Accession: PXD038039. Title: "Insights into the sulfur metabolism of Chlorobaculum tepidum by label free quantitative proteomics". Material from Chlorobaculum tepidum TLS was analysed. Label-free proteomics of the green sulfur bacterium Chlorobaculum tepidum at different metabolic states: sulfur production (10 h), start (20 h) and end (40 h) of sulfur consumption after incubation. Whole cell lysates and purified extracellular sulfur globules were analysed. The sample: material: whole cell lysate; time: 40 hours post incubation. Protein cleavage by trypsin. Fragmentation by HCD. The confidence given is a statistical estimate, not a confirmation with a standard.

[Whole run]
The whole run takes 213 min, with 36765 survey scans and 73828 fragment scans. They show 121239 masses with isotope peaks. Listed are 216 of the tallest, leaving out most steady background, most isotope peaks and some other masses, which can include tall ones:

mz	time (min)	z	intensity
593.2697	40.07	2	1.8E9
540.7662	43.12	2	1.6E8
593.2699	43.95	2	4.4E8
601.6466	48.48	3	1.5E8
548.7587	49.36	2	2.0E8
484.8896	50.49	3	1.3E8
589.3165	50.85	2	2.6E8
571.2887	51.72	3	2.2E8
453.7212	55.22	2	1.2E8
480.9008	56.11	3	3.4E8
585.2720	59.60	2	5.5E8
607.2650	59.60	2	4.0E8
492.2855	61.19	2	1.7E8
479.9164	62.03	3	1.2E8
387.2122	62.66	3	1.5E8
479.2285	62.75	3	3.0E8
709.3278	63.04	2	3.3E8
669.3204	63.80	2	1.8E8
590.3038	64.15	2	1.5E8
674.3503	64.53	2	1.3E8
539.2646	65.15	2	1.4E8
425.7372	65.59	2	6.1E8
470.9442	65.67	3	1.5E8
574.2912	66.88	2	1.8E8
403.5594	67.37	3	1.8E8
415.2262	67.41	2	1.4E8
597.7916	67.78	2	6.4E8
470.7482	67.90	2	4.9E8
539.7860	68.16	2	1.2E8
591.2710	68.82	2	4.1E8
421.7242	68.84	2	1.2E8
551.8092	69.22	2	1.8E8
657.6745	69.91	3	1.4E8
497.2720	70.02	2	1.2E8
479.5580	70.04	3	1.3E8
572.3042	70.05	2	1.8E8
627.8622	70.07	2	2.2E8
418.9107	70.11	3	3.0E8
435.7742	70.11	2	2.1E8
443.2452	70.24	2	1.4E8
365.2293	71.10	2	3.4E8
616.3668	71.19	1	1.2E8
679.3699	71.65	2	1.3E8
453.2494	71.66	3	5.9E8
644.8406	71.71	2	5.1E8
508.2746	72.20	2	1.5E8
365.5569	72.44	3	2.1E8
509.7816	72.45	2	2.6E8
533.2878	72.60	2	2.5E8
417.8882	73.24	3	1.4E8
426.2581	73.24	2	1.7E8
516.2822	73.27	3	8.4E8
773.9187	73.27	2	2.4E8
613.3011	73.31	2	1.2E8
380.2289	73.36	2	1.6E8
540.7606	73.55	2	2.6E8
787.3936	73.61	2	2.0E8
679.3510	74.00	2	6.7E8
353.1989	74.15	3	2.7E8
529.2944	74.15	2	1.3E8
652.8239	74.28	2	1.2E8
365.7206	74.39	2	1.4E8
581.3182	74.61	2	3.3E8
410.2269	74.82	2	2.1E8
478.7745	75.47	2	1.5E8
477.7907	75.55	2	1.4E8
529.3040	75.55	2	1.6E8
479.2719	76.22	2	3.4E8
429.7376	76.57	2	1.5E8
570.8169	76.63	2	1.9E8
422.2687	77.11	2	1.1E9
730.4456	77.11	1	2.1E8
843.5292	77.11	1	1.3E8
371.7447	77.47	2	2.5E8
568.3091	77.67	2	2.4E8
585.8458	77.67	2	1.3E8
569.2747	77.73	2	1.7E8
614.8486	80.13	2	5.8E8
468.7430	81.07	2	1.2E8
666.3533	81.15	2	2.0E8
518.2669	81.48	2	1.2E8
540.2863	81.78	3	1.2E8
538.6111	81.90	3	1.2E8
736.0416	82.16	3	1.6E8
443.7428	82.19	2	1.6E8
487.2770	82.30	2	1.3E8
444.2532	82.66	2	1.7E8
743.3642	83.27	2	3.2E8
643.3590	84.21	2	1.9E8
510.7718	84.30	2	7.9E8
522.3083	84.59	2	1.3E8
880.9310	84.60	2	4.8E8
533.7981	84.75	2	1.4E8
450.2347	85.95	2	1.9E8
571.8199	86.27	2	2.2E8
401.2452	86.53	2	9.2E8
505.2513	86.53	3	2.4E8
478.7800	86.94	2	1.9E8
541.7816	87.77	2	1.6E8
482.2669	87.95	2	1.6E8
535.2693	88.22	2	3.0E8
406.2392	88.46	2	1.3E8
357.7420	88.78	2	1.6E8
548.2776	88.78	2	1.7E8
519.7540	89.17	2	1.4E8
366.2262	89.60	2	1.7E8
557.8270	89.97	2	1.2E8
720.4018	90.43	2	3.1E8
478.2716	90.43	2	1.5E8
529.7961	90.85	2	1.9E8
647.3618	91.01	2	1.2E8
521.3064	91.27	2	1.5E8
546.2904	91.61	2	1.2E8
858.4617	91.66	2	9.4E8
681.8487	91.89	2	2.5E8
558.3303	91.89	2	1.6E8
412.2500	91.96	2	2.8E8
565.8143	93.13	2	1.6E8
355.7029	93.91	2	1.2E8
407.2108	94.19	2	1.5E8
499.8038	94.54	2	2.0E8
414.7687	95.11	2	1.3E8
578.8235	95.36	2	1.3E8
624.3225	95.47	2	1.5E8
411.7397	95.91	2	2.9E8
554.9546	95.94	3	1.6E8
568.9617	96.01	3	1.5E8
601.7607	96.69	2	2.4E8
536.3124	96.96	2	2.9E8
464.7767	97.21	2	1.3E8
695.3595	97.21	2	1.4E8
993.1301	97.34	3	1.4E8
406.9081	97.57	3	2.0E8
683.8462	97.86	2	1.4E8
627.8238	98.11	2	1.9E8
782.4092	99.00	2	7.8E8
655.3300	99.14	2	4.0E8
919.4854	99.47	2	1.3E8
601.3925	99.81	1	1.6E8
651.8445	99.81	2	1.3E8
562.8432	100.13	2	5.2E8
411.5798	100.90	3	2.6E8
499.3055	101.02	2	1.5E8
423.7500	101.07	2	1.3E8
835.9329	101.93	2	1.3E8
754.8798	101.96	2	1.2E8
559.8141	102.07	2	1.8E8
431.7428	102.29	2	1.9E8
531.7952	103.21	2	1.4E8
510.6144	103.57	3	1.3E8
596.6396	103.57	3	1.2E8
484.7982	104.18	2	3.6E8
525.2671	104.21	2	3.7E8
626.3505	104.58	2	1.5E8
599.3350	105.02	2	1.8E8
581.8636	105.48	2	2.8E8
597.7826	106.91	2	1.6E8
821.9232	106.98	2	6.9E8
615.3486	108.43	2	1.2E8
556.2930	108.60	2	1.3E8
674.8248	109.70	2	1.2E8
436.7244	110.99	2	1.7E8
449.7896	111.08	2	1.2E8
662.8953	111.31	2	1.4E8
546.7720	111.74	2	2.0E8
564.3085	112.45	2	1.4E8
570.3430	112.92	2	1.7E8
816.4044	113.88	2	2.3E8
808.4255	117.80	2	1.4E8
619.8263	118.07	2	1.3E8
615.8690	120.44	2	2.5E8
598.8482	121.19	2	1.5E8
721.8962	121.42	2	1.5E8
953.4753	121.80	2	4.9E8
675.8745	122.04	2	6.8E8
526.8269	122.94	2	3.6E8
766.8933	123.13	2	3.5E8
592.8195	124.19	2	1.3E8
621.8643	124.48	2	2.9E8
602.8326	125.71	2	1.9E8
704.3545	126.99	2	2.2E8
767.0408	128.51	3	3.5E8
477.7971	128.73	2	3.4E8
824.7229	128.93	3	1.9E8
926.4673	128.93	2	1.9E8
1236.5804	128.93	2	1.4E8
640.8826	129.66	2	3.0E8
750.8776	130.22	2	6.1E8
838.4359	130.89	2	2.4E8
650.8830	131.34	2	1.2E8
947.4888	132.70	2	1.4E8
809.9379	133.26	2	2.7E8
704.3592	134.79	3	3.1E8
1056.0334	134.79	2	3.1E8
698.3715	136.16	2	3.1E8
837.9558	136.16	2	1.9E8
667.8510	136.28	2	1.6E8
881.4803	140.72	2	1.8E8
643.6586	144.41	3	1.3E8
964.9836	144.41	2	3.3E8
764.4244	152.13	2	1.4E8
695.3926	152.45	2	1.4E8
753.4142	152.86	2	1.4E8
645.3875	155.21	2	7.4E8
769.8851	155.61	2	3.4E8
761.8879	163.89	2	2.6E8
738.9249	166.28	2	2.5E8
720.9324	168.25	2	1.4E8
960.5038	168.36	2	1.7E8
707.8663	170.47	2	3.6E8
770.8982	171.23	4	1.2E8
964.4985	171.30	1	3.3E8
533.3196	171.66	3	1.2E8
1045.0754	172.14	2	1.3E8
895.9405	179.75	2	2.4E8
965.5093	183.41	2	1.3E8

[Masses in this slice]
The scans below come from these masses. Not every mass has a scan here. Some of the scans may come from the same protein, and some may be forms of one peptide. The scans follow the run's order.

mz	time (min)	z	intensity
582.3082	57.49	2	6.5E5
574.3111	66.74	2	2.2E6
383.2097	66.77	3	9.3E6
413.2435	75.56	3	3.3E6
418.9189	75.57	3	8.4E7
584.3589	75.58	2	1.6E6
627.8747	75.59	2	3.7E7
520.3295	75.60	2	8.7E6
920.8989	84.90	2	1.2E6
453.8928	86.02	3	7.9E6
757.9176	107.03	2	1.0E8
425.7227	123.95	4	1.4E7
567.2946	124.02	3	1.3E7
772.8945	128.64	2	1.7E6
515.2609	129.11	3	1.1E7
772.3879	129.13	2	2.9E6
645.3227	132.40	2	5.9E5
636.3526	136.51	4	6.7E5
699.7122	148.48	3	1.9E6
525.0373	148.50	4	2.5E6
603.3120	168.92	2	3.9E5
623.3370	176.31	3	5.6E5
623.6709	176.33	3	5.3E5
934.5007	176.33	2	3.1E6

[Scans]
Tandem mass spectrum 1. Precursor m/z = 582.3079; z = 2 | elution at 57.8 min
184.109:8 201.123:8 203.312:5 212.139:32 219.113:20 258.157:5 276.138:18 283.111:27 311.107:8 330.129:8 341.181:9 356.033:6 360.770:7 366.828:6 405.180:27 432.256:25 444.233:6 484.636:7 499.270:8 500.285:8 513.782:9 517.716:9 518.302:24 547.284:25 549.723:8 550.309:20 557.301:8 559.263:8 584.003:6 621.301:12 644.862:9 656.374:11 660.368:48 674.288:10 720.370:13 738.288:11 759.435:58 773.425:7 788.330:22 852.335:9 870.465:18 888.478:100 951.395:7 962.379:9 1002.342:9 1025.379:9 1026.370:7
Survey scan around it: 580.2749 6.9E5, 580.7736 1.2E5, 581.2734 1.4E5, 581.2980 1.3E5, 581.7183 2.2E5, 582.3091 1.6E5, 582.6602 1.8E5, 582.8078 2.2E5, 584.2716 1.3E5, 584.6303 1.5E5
Peak assignments:
y8: 888.478
y7: 759.435
y6: 660.368
b2-CH4SO: 212.139
b3: 405.180
y4: 432.256
y5: 547.284
precursor-CH4SO(2+): 550.309
y8-H2O: 870.465
b2: 276.138
b3-CH4SO: 341.181
TV internal: 201.123
Possible peptides:
1) M[+15.9949]KEVIDTVGR [99%]

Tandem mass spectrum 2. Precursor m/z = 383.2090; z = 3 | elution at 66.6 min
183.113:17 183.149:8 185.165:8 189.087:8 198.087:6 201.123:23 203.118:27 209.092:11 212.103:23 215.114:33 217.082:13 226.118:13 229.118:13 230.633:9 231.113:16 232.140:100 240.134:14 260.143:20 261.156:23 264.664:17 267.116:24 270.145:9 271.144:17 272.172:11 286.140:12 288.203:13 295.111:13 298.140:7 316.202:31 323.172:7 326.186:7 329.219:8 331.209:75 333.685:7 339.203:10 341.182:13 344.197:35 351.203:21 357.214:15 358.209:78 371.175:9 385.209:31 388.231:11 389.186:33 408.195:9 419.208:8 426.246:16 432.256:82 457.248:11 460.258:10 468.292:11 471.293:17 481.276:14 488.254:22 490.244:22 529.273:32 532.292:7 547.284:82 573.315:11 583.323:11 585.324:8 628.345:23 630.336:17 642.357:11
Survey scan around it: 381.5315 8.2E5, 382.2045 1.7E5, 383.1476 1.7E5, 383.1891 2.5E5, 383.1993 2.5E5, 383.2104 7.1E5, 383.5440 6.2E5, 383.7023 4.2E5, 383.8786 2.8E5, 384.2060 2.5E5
Against scan 1, the neutral mass is about 16.00 Da lighter. Recurring here: that scan's y4 and y5. Moved by the same mass: scan 1's b2 to 260.143, b3 to 389.186.
Peak assignments:
y2: 232.140
y5: 547.284
y4: 432.256
y3: 331.209
y2-NH3: 215.114
b3: 389.186
y5-H2O: 529.273
b4: 488.254
b2: 260.143
KEV internal: 357.214
b5-H2O: 583.323
y6-H2O: 642.357
a4: 460.258
KEV-H2O internal: 339.203
b3-H2O: 371.175
Possible peptides:
1) MKEVIDTVGR [99%]

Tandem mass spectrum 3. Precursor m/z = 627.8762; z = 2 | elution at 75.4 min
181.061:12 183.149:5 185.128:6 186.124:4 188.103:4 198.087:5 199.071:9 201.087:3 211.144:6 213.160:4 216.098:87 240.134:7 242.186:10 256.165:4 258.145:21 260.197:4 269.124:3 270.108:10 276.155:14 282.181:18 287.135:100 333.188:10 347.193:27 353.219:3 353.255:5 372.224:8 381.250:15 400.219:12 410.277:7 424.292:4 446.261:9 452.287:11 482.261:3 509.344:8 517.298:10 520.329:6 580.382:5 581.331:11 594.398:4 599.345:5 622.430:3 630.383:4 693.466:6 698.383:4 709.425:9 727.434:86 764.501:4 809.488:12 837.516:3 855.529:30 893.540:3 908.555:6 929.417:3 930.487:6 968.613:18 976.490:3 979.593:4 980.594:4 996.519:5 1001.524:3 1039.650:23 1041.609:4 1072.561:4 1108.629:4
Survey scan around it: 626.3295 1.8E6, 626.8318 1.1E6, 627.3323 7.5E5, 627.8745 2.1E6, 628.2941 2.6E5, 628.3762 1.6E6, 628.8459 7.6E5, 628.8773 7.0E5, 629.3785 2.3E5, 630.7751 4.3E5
Peak assignments:
b3: 287.135
b2: 216.098
y7: 727.434
y8: 855.529
y3: 347.193
y10: 1039.650
y2-H2O: 258.145
PLA internal: 282.181
y9: 968.613
PLAV internal: 381.250
y2: 276.155
b4: 400.219
b8: 809.488
PLAVA internal: 452.287
PLAVAE internal: 581.331
y5: 517.298
b3-NH3: 270.108
LK internal: 242.186
y4: 446.261
b2-NH3: 199.071
y7-H2O: 709.425
a4: 372.224
ALKP internal: 410.277
b9: 908.555
PL internal: 211.144
y10(2+): 520.329
b2-H2O: 198.087
PL-CO internal: 183.149
a2: 188.103
y6: 630.383
b10 iso1: 980.594
b10: 979.593
b11: 1108.629
AE internal: 201.087
b3-H2O: 269.124
y8-H2O: 837.516
Possible peptides:
1) SQALKPLAVAEK [99%]
Probable second peptide in the scan: IAAAGADVVQVDK (2+, m/z 628.85): b2 185.128, b3 256.165, y9 930.487, y10 1001.524, y11 1072.561

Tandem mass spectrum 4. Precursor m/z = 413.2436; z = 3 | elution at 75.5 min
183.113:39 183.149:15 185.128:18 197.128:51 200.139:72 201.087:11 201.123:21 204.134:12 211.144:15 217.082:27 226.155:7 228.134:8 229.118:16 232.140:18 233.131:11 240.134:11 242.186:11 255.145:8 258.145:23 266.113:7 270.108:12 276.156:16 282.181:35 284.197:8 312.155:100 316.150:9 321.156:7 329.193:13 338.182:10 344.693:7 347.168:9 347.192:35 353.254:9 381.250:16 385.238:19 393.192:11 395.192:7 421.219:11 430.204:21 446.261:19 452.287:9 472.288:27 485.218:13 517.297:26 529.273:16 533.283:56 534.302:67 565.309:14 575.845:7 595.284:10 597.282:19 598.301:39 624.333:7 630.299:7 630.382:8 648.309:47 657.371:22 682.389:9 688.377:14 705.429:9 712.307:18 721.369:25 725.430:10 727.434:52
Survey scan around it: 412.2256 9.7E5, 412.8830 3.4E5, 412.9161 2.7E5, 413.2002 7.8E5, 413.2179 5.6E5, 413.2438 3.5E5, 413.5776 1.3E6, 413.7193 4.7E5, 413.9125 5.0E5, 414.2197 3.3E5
Against scan 3, this peptide measures about 17.03 Da lighter. Shared peaks include that scan's y2, y3, y4, y5, y6 and y7. Shifted by that mass: scan 3's b3 to 270.108.
Peak assignments:
y7: 727.434
y3: 347.192
y5: 517.297
y2-H2O: 258.145
y4: 446.261
y2: 276.156
b3: 270.108
y6: 630.382
y11(2+): 575.845
Possible peptides:
1) SQ[-17.0265]ALKPLAVAEK [70%]

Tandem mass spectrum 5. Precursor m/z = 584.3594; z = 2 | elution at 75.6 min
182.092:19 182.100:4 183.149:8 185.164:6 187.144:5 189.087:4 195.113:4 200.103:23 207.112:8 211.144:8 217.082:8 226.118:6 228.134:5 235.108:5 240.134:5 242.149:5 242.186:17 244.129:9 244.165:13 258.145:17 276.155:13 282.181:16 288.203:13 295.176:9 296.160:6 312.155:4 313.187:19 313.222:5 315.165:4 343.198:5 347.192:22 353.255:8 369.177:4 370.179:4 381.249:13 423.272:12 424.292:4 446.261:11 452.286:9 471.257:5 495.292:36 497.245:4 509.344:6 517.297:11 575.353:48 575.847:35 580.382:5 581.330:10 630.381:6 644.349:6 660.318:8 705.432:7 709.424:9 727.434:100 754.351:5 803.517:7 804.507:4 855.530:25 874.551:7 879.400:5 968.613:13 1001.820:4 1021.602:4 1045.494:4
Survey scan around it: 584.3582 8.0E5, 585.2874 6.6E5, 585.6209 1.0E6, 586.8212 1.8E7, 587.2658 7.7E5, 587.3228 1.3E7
Compared with scan 3, the neutral mass is about 87.03 Da lighter. The two peak together, so the shorter may have broken off the longer in the ion source. The peaks in common include that scan's y2, y3, y4, y5, y6, y7, y8 and y9. Shifted by that mass: that scan's b3 to 200.103 (b2 here), b4 to 313.187 (b3 here), b11 to 1021.602 (b10 here).
Peak assignments:
y7: 727.434
precursor-H2O(2+): 575.353
precursor-NH3(2+): 575.847
y8: 855.530
b2: 200.103
y3: 347.192
b3: 313.187
b2-H2O: 182.092
y2-H2O: 258.145
LK internal: 242.186
PLA internal: 282.181
PLAV internal: 381.249
y9: 968.613
y2: 276.155
b4-H2O: 423.272
y4: 446.261
y5: 517.297
PLAVAE internal: 581.330
b3-H2O: 295.176
y7-H2O: 709.424
PLAVA internal: 452.286
PL internal: 211.144
PL-CO internal: 183.149
b9-H2O: 874.551
b8-H2O: 803.517
b7-NH3: 705.432
b3-NH3: 296.160
y6: 630.381
ALK internal: 313.222
AVA internal: 242.149
b10: 1021.602
Possible peptides:
1) QALKPLAVAEK [99%]

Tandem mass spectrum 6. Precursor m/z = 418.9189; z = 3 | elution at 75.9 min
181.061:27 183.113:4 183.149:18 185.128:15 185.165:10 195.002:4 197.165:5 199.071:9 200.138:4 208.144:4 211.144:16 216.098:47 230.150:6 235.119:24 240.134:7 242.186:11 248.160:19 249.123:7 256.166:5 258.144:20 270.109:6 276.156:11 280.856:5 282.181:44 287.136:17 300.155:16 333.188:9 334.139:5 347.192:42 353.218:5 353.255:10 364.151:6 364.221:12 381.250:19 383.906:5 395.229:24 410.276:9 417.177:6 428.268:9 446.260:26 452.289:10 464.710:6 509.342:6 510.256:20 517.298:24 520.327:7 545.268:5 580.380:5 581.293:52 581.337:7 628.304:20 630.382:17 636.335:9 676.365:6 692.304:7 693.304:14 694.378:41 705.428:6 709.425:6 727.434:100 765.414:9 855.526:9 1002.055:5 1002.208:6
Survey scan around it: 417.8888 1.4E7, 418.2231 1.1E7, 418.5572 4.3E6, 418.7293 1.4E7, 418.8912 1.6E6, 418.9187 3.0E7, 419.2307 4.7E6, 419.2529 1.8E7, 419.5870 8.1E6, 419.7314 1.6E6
Same neutral mass as scan 3, in a different charge state. Recurring here: scan 3's y2, y3, y4, y5, y6, y7, y8 and y10(2+).
Peak assignments:
y7: 727.434
b2: 216.098
PLA internal: 282.181
y3: 347.192
y4: 446.260
y5: 517.298
y2-H2O: 258.144
PLAV internal: 381.250
b3: 287.136
y6: 630.382
VAE internal: 300.155
y7(2+): 364.221
y2: 276.156
PLAVA internal: 452.289
y8: 855.526
ALKP internal: 410.276
b2-NH3: 199.071
y8(2+): 428.268
y10(2+): 520.327
b3-NH3: 270.109
y7-H2O: 709.425
Possible peptides:
1) SQALKPLAVAEK [99%]

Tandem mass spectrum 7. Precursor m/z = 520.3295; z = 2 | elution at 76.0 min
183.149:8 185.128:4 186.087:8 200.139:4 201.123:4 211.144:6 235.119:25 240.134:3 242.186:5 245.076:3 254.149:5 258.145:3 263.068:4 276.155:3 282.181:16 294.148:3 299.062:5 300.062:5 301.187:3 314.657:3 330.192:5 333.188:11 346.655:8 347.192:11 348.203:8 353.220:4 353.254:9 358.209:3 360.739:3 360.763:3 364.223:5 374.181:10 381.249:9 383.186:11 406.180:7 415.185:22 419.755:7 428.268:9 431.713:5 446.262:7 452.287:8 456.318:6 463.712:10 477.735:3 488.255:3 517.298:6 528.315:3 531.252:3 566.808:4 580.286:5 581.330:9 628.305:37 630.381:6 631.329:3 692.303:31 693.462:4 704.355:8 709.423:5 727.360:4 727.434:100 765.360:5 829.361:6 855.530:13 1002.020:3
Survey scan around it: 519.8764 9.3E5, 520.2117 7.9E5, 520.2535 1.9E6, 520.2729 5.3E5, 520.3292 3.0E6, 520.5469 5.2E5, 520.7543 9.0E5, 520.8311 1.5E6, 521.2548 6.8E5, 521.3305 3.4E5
Against scan 5, this peptide measures about 128.06 Da lighter. The two peak together, so the shorter may have broken off the longer in the ion source. The peaks in common include that scan's y2, y3, y4, y5, y6, y7 and y8. Moved by the same mass: scan 5's b3 to 185.128 (b2 here).
Peak assignments:
y7: 727.434
PLA internal: 282.181
y8: 855.530
y3: 347.192
y8(2+): 428.268
PLAVAE internal: 581.330
PLAV internal: 381.249
PLAVA internal: 452.287
y4: 446.262
y8-NH3(2+): 419.755
y5: 517.298
y6: 630.381
y7(2+): 364.223
y7-H2O: 709.423
b2: 185.128
b7: 693.462
y2-H2O: 258.145
y2: 276.155
Possible peptides:
1) ALKPLAVAEK [99%]

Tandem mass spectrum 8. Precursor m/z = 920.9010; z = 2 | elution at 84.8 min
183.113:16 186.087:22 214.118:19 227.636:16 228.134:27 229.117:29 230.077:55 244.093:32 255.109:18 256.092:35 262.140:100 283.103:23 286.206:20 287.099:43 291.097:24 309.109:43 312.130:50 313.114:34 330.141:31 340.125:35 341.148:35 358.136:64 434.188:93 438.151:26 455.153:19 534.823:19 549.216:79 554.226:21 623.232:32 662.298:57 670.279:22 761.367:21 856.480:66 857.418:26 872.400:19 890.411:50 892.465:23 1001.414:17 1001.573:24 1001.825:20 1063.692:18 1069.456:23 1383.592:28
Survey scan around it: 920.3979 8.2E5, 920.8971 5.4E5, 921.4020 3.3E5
Peak assignments: -
Possible peptides: no reliable match

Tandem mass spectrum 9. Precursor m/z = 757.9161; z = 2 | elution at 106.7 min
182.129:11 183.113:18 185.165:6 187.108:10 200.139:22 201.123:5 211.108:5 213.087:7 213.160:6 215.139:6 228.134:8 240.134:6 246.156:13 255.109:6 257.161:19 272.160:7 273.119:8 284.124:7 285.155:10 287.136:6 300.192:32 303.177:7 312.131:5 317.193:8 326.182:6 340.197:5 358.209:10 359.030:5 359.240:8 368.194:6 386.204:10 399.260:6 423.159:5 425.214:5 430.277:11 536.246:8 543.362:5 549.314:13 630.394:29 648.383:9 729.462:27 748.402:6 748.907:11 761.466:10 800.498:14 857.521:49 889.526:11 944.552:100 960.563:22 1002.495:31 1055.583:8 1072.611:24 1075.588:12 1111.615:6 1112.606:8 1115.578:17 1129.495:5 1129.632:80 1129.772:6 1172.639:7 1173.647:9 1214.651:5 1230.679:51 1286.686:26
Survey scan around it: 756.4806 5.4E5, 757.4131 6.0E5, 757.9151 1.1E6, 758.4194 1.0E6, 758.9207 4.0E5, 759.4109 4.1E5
Peak assignments:
y10: 944.552
y12: 1129.632
y13: 1230.679
y9: 857.521
y6: 630.394
y7: 729.462
y11: 1072.611
a4: 257.161
SL-H2O internal: 183.113
y8: 800.498
y2: 246.156
y4: 430.277
precursor-H2O(2+): 748.907
b5: 386.204
b4: 285.155
a5: 358.209
y3: 359.240
y11-NH3: 1055.583
GGL internal: 228.134
y12-NH3: 1112.606
GQS internal: 273.119
GLT internal: 272.160
TGQ internal: 287.136
GQS-H2O internal: 255.109
b5-H2O: 368.194
LT internal: 215.139
y12-H2O: 1111.615
b6-H2O: 425.214
y5: 543.362
SL internal: 201.123
Possible peptides:
1) GGGLTGQSGAVSLAIAR [99%]
Probable second peptide in the scan: SVIVIGGGNTAIDAAR (2+, m/z 757.42): b2 187.108, b3 300.192, y3 317.193, b4 399.260, y11 1002.495, y12 1115.578, y13 1214.651

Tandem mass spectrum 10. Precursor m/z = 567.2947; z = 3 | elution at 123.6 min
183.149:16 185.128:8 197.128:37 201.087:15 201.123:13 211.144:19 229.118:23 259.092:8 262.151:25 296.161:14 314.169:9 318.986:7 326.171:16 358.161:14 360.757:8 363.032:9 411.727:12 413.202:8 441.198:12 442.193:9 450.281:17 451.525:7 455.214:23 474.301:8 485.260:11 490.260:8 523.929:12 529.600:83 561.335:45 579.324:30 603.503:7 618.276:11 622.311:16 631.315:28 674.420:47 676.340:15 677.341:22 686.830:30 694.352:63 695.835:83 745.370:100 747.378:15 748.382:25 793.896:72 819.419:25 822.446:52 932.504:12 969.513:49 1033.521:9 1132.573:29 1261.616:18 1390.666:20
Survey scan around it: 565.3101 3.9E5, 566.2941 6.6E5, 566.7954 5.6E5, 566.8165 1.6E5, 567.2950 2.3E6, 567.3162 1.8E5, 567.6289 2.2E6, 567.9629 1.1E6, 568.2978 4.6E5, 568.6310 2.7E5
Peak assignments:
y11(2+): 745.370
y12(3+): 529.600
y10(2+): 695.835
y12(2+): 793.896
y5: 694.352
y6: 822.446
y7: 969.513
PV internal: 197.128
y4: 579.324
y10-H2O(2+): 686.830
y8: 1132.573
y9(2+): 631.315
VE internal: 229.118
PVEE internal: 455.214
y10: 1390.666
b2: 211.144
y9: 1261.616
y3: 450.281
a2: 183.149
y9-H2O(2+): 622.311
PVE internal: 326.171
y5-H2O: 676.340
VEE internal: 358.161
VE-CO internal: 201.123
y6(2+): 411.727
y7(2+): 485.260
PVEEY internal: 618.276
EE internal: 259.092
Possible peptides:
1) LPVEEYFKDEFKR [99%]

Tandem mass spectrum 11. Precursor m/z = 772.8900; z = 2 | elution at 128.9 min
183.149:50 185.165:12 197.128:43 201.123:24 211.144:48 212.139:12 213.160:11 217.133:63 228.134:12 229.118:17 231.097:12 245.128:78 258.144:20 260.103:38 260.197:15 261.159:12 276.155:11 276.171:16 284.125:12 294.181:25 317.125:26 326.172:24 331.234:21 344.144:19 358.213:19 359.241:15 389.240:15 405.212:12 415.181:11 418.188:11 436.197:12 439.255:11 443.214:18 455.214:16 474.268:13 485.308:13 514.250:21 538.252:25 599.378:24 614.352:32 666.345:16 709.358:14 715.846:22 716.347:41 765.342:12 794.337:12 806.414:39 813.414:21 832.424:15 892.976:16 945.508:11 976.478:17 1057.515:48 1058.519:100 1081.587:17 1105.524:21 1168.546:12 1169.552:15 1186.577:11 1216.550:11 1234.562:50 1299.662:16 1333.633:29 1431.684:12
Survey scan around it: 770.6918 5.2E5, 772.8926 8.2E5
Peak assignments:
a2: 183.149
y9: 1234.562
b2: 211.144
y11(2+) iso1: 716.347
y10: 1333.633
y2: 294.181
y4: 538.252
PVE internal: 326.172
y11(2+): 715.846
y8: 1105.524
y6: 813.414
y7: 976.478
PVEE internal: 455.214
y5: 666.345
y2-H2O: 276.171
y3-H2O: 405.212
PVEEYF internal: 765.342
y9-H2O: 1216.550
b4: 439.255
Possible peptides:
1) LPVEEYFKDEFK at M+1 [99%]

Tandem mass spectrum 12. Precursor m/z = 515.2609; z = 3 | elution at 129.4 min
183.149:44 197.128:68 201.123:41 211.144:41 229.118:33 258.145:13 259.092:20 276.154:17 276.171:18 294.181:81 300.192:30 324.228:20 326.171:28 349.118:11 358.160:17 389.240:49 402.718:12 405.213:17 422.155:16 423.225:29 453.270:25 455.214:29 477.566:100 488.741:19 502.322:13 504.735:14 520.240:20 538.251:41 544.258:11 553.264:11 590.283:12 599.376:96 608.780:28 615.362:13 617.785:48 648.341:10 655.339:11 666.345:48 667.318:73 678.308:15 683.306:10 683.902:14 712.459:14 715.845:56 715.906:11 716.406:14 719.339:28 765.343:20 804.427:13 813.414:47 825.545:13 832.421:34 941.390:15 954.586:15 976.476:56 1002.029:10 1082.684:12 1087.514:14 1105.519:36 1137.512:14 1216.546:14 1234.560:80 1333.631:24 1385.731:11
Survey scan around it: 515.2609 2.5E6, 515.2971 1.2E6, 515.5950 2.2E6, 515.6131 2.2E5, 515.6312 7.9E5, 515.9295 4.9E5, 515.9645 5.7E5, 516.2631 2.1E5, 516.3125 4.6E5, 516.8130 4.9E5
Against scan 10, the neutral mass is about 156.10 Da lighter. Recurring here: that scan's b2. Shifted by that mass: scan 10's y3 to 294.181 (y2 here), y4 to 423.225 (y3 here), y5 to 538.251 (y4 here), y6 to 666.345 (y5 here), y7 to 813.414 (y6 here).
Peak assignments:
y11(3+): 477.566
y2: 294.181
y9: 1234.560
y10(2+): 667.318
PV internal: 197.128
y11(2+): 715.845
y7: 976.476
y9(2+): 617.785
y5: 666.345
y6: 813.414
a2: 183.149
y4: 538.251
b2: 211.144
y8: 1105.519
VE internal: 229.118
PVEE internal: 455.214
y3: 423.225
PVE internal: 326.171
y9-H2O(2+): 608.780
y10: 1333.631
EE internal: 259.092
PVEEYF internal: 765.343
y4-H2O: 520.240
y7(2+): 488.741
y2-H2O: 276.171
VEE internal: 358.160
y3-H2O: 405.213
EEY internal: 422.155
y8-H2O: 1087.514
y9-H2O: 1216.546
y8-H2O(2+): 544.258
y8(2+): 553.264
y5-H2O: 648.341
Possible peptides:
1) LPVEEYFKDEFK [99%]
Probable second peptide in the scan: ISNM[+15.9949]KELLPILEK (3+, m/z 515.30): b2 201.123, y2 276.154, y3 389.240, y4 502.322, y5 599.376, y6 712.459, b6 719.339, y7 825.545, b7 832.421, y8 954.586, y9 1082.684

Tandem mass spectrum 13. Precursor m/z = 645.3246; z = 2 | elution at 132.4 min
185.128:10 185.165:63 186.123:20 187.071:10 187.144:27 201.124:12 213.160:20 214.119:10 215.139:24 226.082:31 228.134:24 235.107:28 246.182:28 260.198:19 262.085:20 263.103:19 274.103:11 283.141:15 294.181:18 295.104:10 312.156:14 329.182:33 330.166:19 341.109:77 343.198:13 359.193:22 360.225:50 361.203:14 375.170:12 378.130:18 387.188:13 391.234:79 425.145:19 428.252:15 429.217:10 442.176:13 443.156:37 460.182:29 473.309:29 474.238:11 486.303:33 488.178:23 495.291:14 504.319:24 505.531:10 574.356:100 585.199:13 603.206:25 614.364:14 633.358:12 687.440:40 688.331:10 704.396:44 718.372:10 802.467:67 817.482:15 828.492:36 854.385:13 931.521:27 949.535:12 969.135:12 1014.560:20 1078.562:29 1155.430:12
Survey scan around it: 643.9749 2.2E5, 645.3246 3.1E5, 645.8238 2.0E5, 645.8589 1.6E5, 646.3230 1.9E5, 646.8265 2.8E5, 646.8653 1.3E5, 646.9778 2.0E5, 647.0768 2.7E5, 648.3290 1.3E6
Peak assignments:
y5: 574.356
b3: 341.109
y7: 802.467
y3: 360.225
y6: 687.440
TIN internal: 329.182
b2: 226.082
y4: 473.309
a4: 460.182
y2: 246.182
y8-H2O: 931.521
b5: 603.206
b4: 488.178
DIT internal: 330.166
DFD internal: 378.130
TINV internal: 428.252
DIT-H2O internal: 312.156
b5-H2O: 585.199
y3-NH3: 343.198
y8: 949.535
Possible peptides:
1) [-17.0265]-QNDFDITINVK [99%]

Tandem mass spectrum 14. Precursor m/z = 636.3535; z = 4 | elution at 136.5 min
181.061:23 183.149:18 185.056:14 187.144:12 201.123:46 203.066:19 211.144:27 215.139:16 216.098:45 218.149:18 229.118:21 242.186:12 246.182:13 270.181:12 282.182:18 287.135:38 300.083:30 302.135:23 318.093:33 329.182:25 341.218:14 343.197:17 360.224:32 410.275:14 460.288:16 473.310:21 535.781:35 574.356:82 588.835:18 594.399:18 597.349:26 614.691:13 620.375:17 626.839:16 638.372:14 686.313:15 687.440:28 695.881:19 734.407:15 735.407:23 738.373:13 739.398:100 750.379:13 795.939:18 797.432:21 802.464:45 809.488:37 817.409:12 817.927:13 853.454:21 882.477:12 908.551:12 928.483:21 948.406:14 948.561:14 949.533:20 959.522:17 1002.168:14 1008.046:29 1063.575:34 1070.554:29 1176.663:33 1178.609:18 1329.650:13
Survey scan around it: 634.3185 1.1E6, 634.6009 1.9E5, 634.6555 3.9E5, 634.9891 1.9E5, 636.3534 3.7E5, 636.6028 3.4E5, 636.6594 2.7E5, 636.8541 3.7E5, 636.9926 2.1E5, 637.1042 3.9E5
Against scan 3, the neutral mass is about 1287.65 Da heavier. Shared peaks include scan 3's b2, b3, b8 and b9.
Peak assignments:
y5: 574.356
y7: 802.464
b2: 216.098
b3: 287.135
b8: 809.488
y19-NH3(2+): 1063.575
y3: 360.224
y18(2+): 1008.046
y6: 687.440
AEK internal: 329.182
b17(2+): 928.483
b15(2+): 797.432
y4: 473.310
y8: 949.533
PLA internal: 282.182
y10: 1178.609
y3-NH3: 343.197
y17(2+): 959.522
ALKP internal: 410.275
y14(2+): 817.927
y2: 246.182
b9: 908.551
Possible peptides:
1) SQALKPLAVAEKQNDFDITINVK [99%]

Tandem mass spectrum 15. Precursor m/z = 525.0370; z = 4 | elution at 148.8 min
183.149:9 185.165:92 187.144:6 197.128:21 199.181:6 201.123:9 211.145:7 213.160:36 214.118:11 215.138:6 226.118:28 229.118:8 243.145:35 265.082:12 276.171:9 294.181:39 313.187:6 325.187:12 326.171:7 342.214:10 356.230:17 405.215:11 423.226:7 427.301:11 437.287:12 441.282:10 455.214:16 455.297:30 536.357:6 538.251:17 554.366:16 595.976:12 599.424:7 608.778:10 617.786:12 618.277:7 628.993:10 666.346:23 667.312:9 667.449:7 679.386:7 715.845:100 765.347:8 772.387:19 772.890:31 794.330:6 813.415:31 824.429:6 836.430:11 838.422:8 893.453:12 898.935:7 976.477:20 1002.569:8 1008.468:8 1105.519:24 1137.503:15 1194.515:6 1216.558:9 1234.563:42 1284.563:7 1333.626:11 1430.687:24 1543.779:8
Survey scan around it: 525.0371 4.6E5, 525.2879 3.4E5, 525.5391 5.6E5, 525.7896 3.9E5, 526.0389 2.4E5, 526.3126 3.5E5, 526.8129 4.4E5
Against scan 12, this peptide measures about 553.36 Da heavier. Shared peaks include scan 12's y6, y7, y8, y9, y9(2+), y10, y10(2+) and y11(2+).
Peak assignments:
y11(2+): 715.845
a2: 185.165
y9: 1234.563
y2: 294.181
b2: 213.160
NK internal: 243.145
y6: 813.415
y12(2+) iso1: 772.890
VNKL internal: 455.297
y8: 1105.519
y11: 1430.687
y5: 666.346
PV internal: 197.128
y7: 976.477
y12(2+): 772.387
y4: 538.251
NKL internal: 356.230
PVEE internal: 455.214
b5: 554.366
y14(3+): 595.976
y9(2+): 617.786
y14(2+): 893.453
y10: 1333.626
VN internal: 214.118
y13(2+): 836.430
y3-H2O: 405.215
y15(3+): 628.993
VNK internal: 342.214
VVNK internal: 441.282
y9-H2O(2+): 608.778
LP-CO internal: 183.149
y10(2+): 667.312
y2-H2O: 276.171
y9-H2O: 1216.558
VE-CO internal: 201.123
VE internal: 229.118
PVEEYF internal: 765.347
y12: 1543.779
PVE internal: 326.171
PVEEY internal: 618.277
LP internal: 211.145
b6: 667.449
y3: 423.226
b5-H2O: 536.357
VVN internal: 313.187
Possible peptides:
1) IVVNKLPVEEYFKDEFK [99%]

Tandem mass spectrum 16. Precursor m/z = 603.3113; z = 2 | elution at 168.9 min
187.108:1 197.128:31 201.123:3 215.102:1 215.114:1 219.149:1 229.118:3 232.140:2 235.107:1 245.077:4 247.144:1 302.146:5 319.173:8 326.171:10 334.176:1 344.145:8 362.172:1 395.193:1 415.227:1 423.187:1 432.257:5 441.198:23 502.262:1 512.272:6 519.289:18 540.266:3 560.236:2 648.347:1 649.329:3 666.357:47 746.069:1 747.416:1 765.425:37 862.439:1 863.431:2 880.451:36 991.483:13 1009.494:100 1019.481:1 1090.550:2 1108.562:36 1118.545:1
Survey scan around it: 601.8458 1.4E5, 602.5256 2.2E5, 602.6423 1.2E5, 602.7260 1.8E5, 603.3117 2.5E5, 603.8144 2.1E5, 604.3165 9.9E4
Peak assignments:
y4: 432.257
y2: 232.140
y4-NH3: 415.227
y2-NH3: 215.114
Possible peptides:
1) [+42.0106]-M[+15.9949]KEVIDTVGR [60%]

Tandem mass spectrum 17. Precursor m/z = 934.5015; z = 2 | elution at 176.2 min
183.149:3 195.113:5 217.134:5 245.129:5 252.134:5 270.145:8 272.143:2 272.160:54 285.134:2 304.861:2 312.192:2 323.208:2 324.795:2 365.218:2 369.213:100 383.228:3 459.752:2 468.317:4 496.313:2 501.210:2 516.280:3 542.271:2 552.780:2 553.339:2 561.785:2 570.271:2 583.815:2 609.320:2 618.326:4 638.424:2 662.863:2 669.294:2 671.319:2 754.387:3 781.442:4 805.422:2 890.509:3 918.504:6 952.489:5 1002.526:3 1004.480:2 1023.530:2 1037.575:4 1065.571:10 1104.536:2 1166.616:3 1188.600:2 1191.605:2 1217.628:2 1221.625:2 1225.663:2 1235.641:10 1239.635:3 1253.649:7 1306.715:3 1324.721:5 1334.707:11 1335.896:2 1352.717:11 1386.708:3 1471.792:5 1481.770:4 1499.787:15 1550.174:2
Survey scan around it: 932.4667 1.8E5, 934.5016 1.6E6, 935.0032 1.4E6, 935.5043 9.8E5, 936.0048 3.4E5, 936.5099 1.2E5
Peak assignments:
y4: 369.213
y3: 272.160
b14: 1499.787
b13-H2O: 1334.707
b13: 1352.717
b10: 1065.571
b12-H2O: 1235.641
PTA internal: 270.145
b12: 1253.649
b9: 918.504
PPG internal: 252.134
a13: 1324.721
FP-CO internal: 217.134
a14: 1471.792
FP internal: 245.129
PP internal: 195.113
b8: 781.442
b12-H2O(2+): 618.326
b14-H2O: 1481.770
a10: 1037.575
a5: 468.317
b4: 383.228
b11: 1166.616
a2: 183.149
a9: 890.509
y5: 516.280
a12: 1225.663
b11(2+): 583.815
HF internal: 285.134
b3: 312.192
b5: 496.313
b6: 553.339
DHFT internal: 501.210
b9(2+): 459.752
b4-H2O: 365.218
Possible peptides:
1) LPTALGIDHFTSVFPPGV [99%]

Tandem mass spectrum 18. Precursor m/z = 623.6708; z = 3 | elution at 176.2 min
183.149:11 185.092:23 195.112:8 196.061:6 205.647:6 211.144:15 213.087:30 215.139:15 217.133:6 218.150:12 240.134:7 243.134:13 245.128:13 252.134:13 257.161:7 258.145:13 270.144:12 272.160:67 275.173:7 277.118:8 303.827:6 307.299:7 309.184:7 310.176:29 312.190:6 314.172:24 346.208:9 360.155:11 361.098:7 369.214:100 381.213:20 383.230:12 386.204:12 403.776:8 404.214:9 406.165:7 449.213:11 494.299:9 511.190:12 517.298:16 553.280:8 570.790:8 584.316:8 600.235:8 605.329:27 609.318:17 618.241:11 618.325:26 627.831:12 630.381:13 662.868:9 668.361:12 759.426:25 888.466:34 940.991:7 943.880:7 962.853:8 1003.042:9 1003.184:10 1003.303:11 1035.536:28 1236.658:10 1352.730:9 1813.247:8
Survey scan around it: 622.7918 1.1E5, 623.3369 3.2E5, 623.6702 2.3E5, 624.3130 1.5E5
Peak assignments:
y4: 369.214
y3: 272.160
b12-H2O(2+): 618.325
b2: 211.144
PPG internal: 252.134
b4: 383.230
PTA internal: 270.144
a2: 183.149
b13: 1352.730
b3: 312.190
Possible peptides:
1) LPTALGIDHFTSVFPPGV at M+1 [90%]

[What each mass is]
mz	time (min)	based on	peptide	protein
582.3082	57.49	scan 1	M[+15.9949]KEVIDTVGR	rpsI
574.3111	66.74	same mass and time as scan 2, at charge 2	MKEVIDTVGR	rpsI
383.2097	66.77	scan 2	MKEVIDTVGR	rpsI
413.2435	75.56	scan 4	SQ[-17.0265]ALKPLAVAEK (uncertain)	rpsI, if the peptide is right
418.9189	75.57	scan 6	SQALKPLAVAEK	rpsI
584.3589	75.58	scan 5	QALKPLAVAEK	rpsI
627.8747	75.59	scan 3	SQALKPLAVAEK	rpsI
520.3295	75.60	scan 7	ALKPLAVAEK	rpsI
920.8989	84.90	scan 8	no label	-
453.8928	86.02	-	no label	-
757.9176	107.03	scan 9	GGGLTGQSGAVSLAIAR	rpsI
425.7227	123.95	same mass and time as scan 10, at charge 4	LPVEEYFKDEFKR	rpsI
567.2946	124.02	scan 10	LPVEEYFKDEFKR	rpsI
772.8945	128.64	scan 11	LPVEEYFKDEFK at M+1	rpsI
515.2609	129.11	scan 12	LPVEEYFKDEFK	rpsI
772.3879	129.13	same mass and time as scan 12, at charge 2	LPVEEYFKDEFK	rpsI
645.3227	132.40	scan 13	[-17.0265]-QNDFDITINVK	rpsI
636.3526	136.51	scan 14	SQALKPLAVAEKQNDFDITINVK	rpsI
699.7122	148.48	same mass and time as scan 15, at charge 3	IVVNKLPVEEYFKDEFK	rpsI
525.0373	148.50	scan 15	IVVNKLPVEEYFKDEFK	rpsI
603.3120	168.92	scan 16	[+42.0106]-M[+15.9949]KEVIDTVGR (uncertain)	rpsI, if the peptide is right
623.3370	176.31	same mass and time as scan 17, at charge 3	LPTALGIDHFTSVFPPGV	Bacillithiol biosynthesis deacetylase BshB1 (H2VFJ3)
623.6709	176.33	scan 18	LPTALGIDHFTSVFPPGV at M+1	Bacillithiol biosynthesis deacetylase BshB1 (H2VFJ3)
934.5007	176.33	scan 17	LPTALGIDHFTSVFPPGV	Bacillithiol biosynthesis deacetylase BshB1 (H2VFJ3)

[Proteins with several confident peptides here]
- Scans 1, 2, 3, 5, 6, 7, 9, 10, 11, 12, 13, 14 and 15: 10 peptides of Small ribosomal subunit protein uS9 (rpsI, Q8KBK5). These scans cover residues 1-10 and 27-84 of its 129 residues. Scans 4 and 16 may belong here too.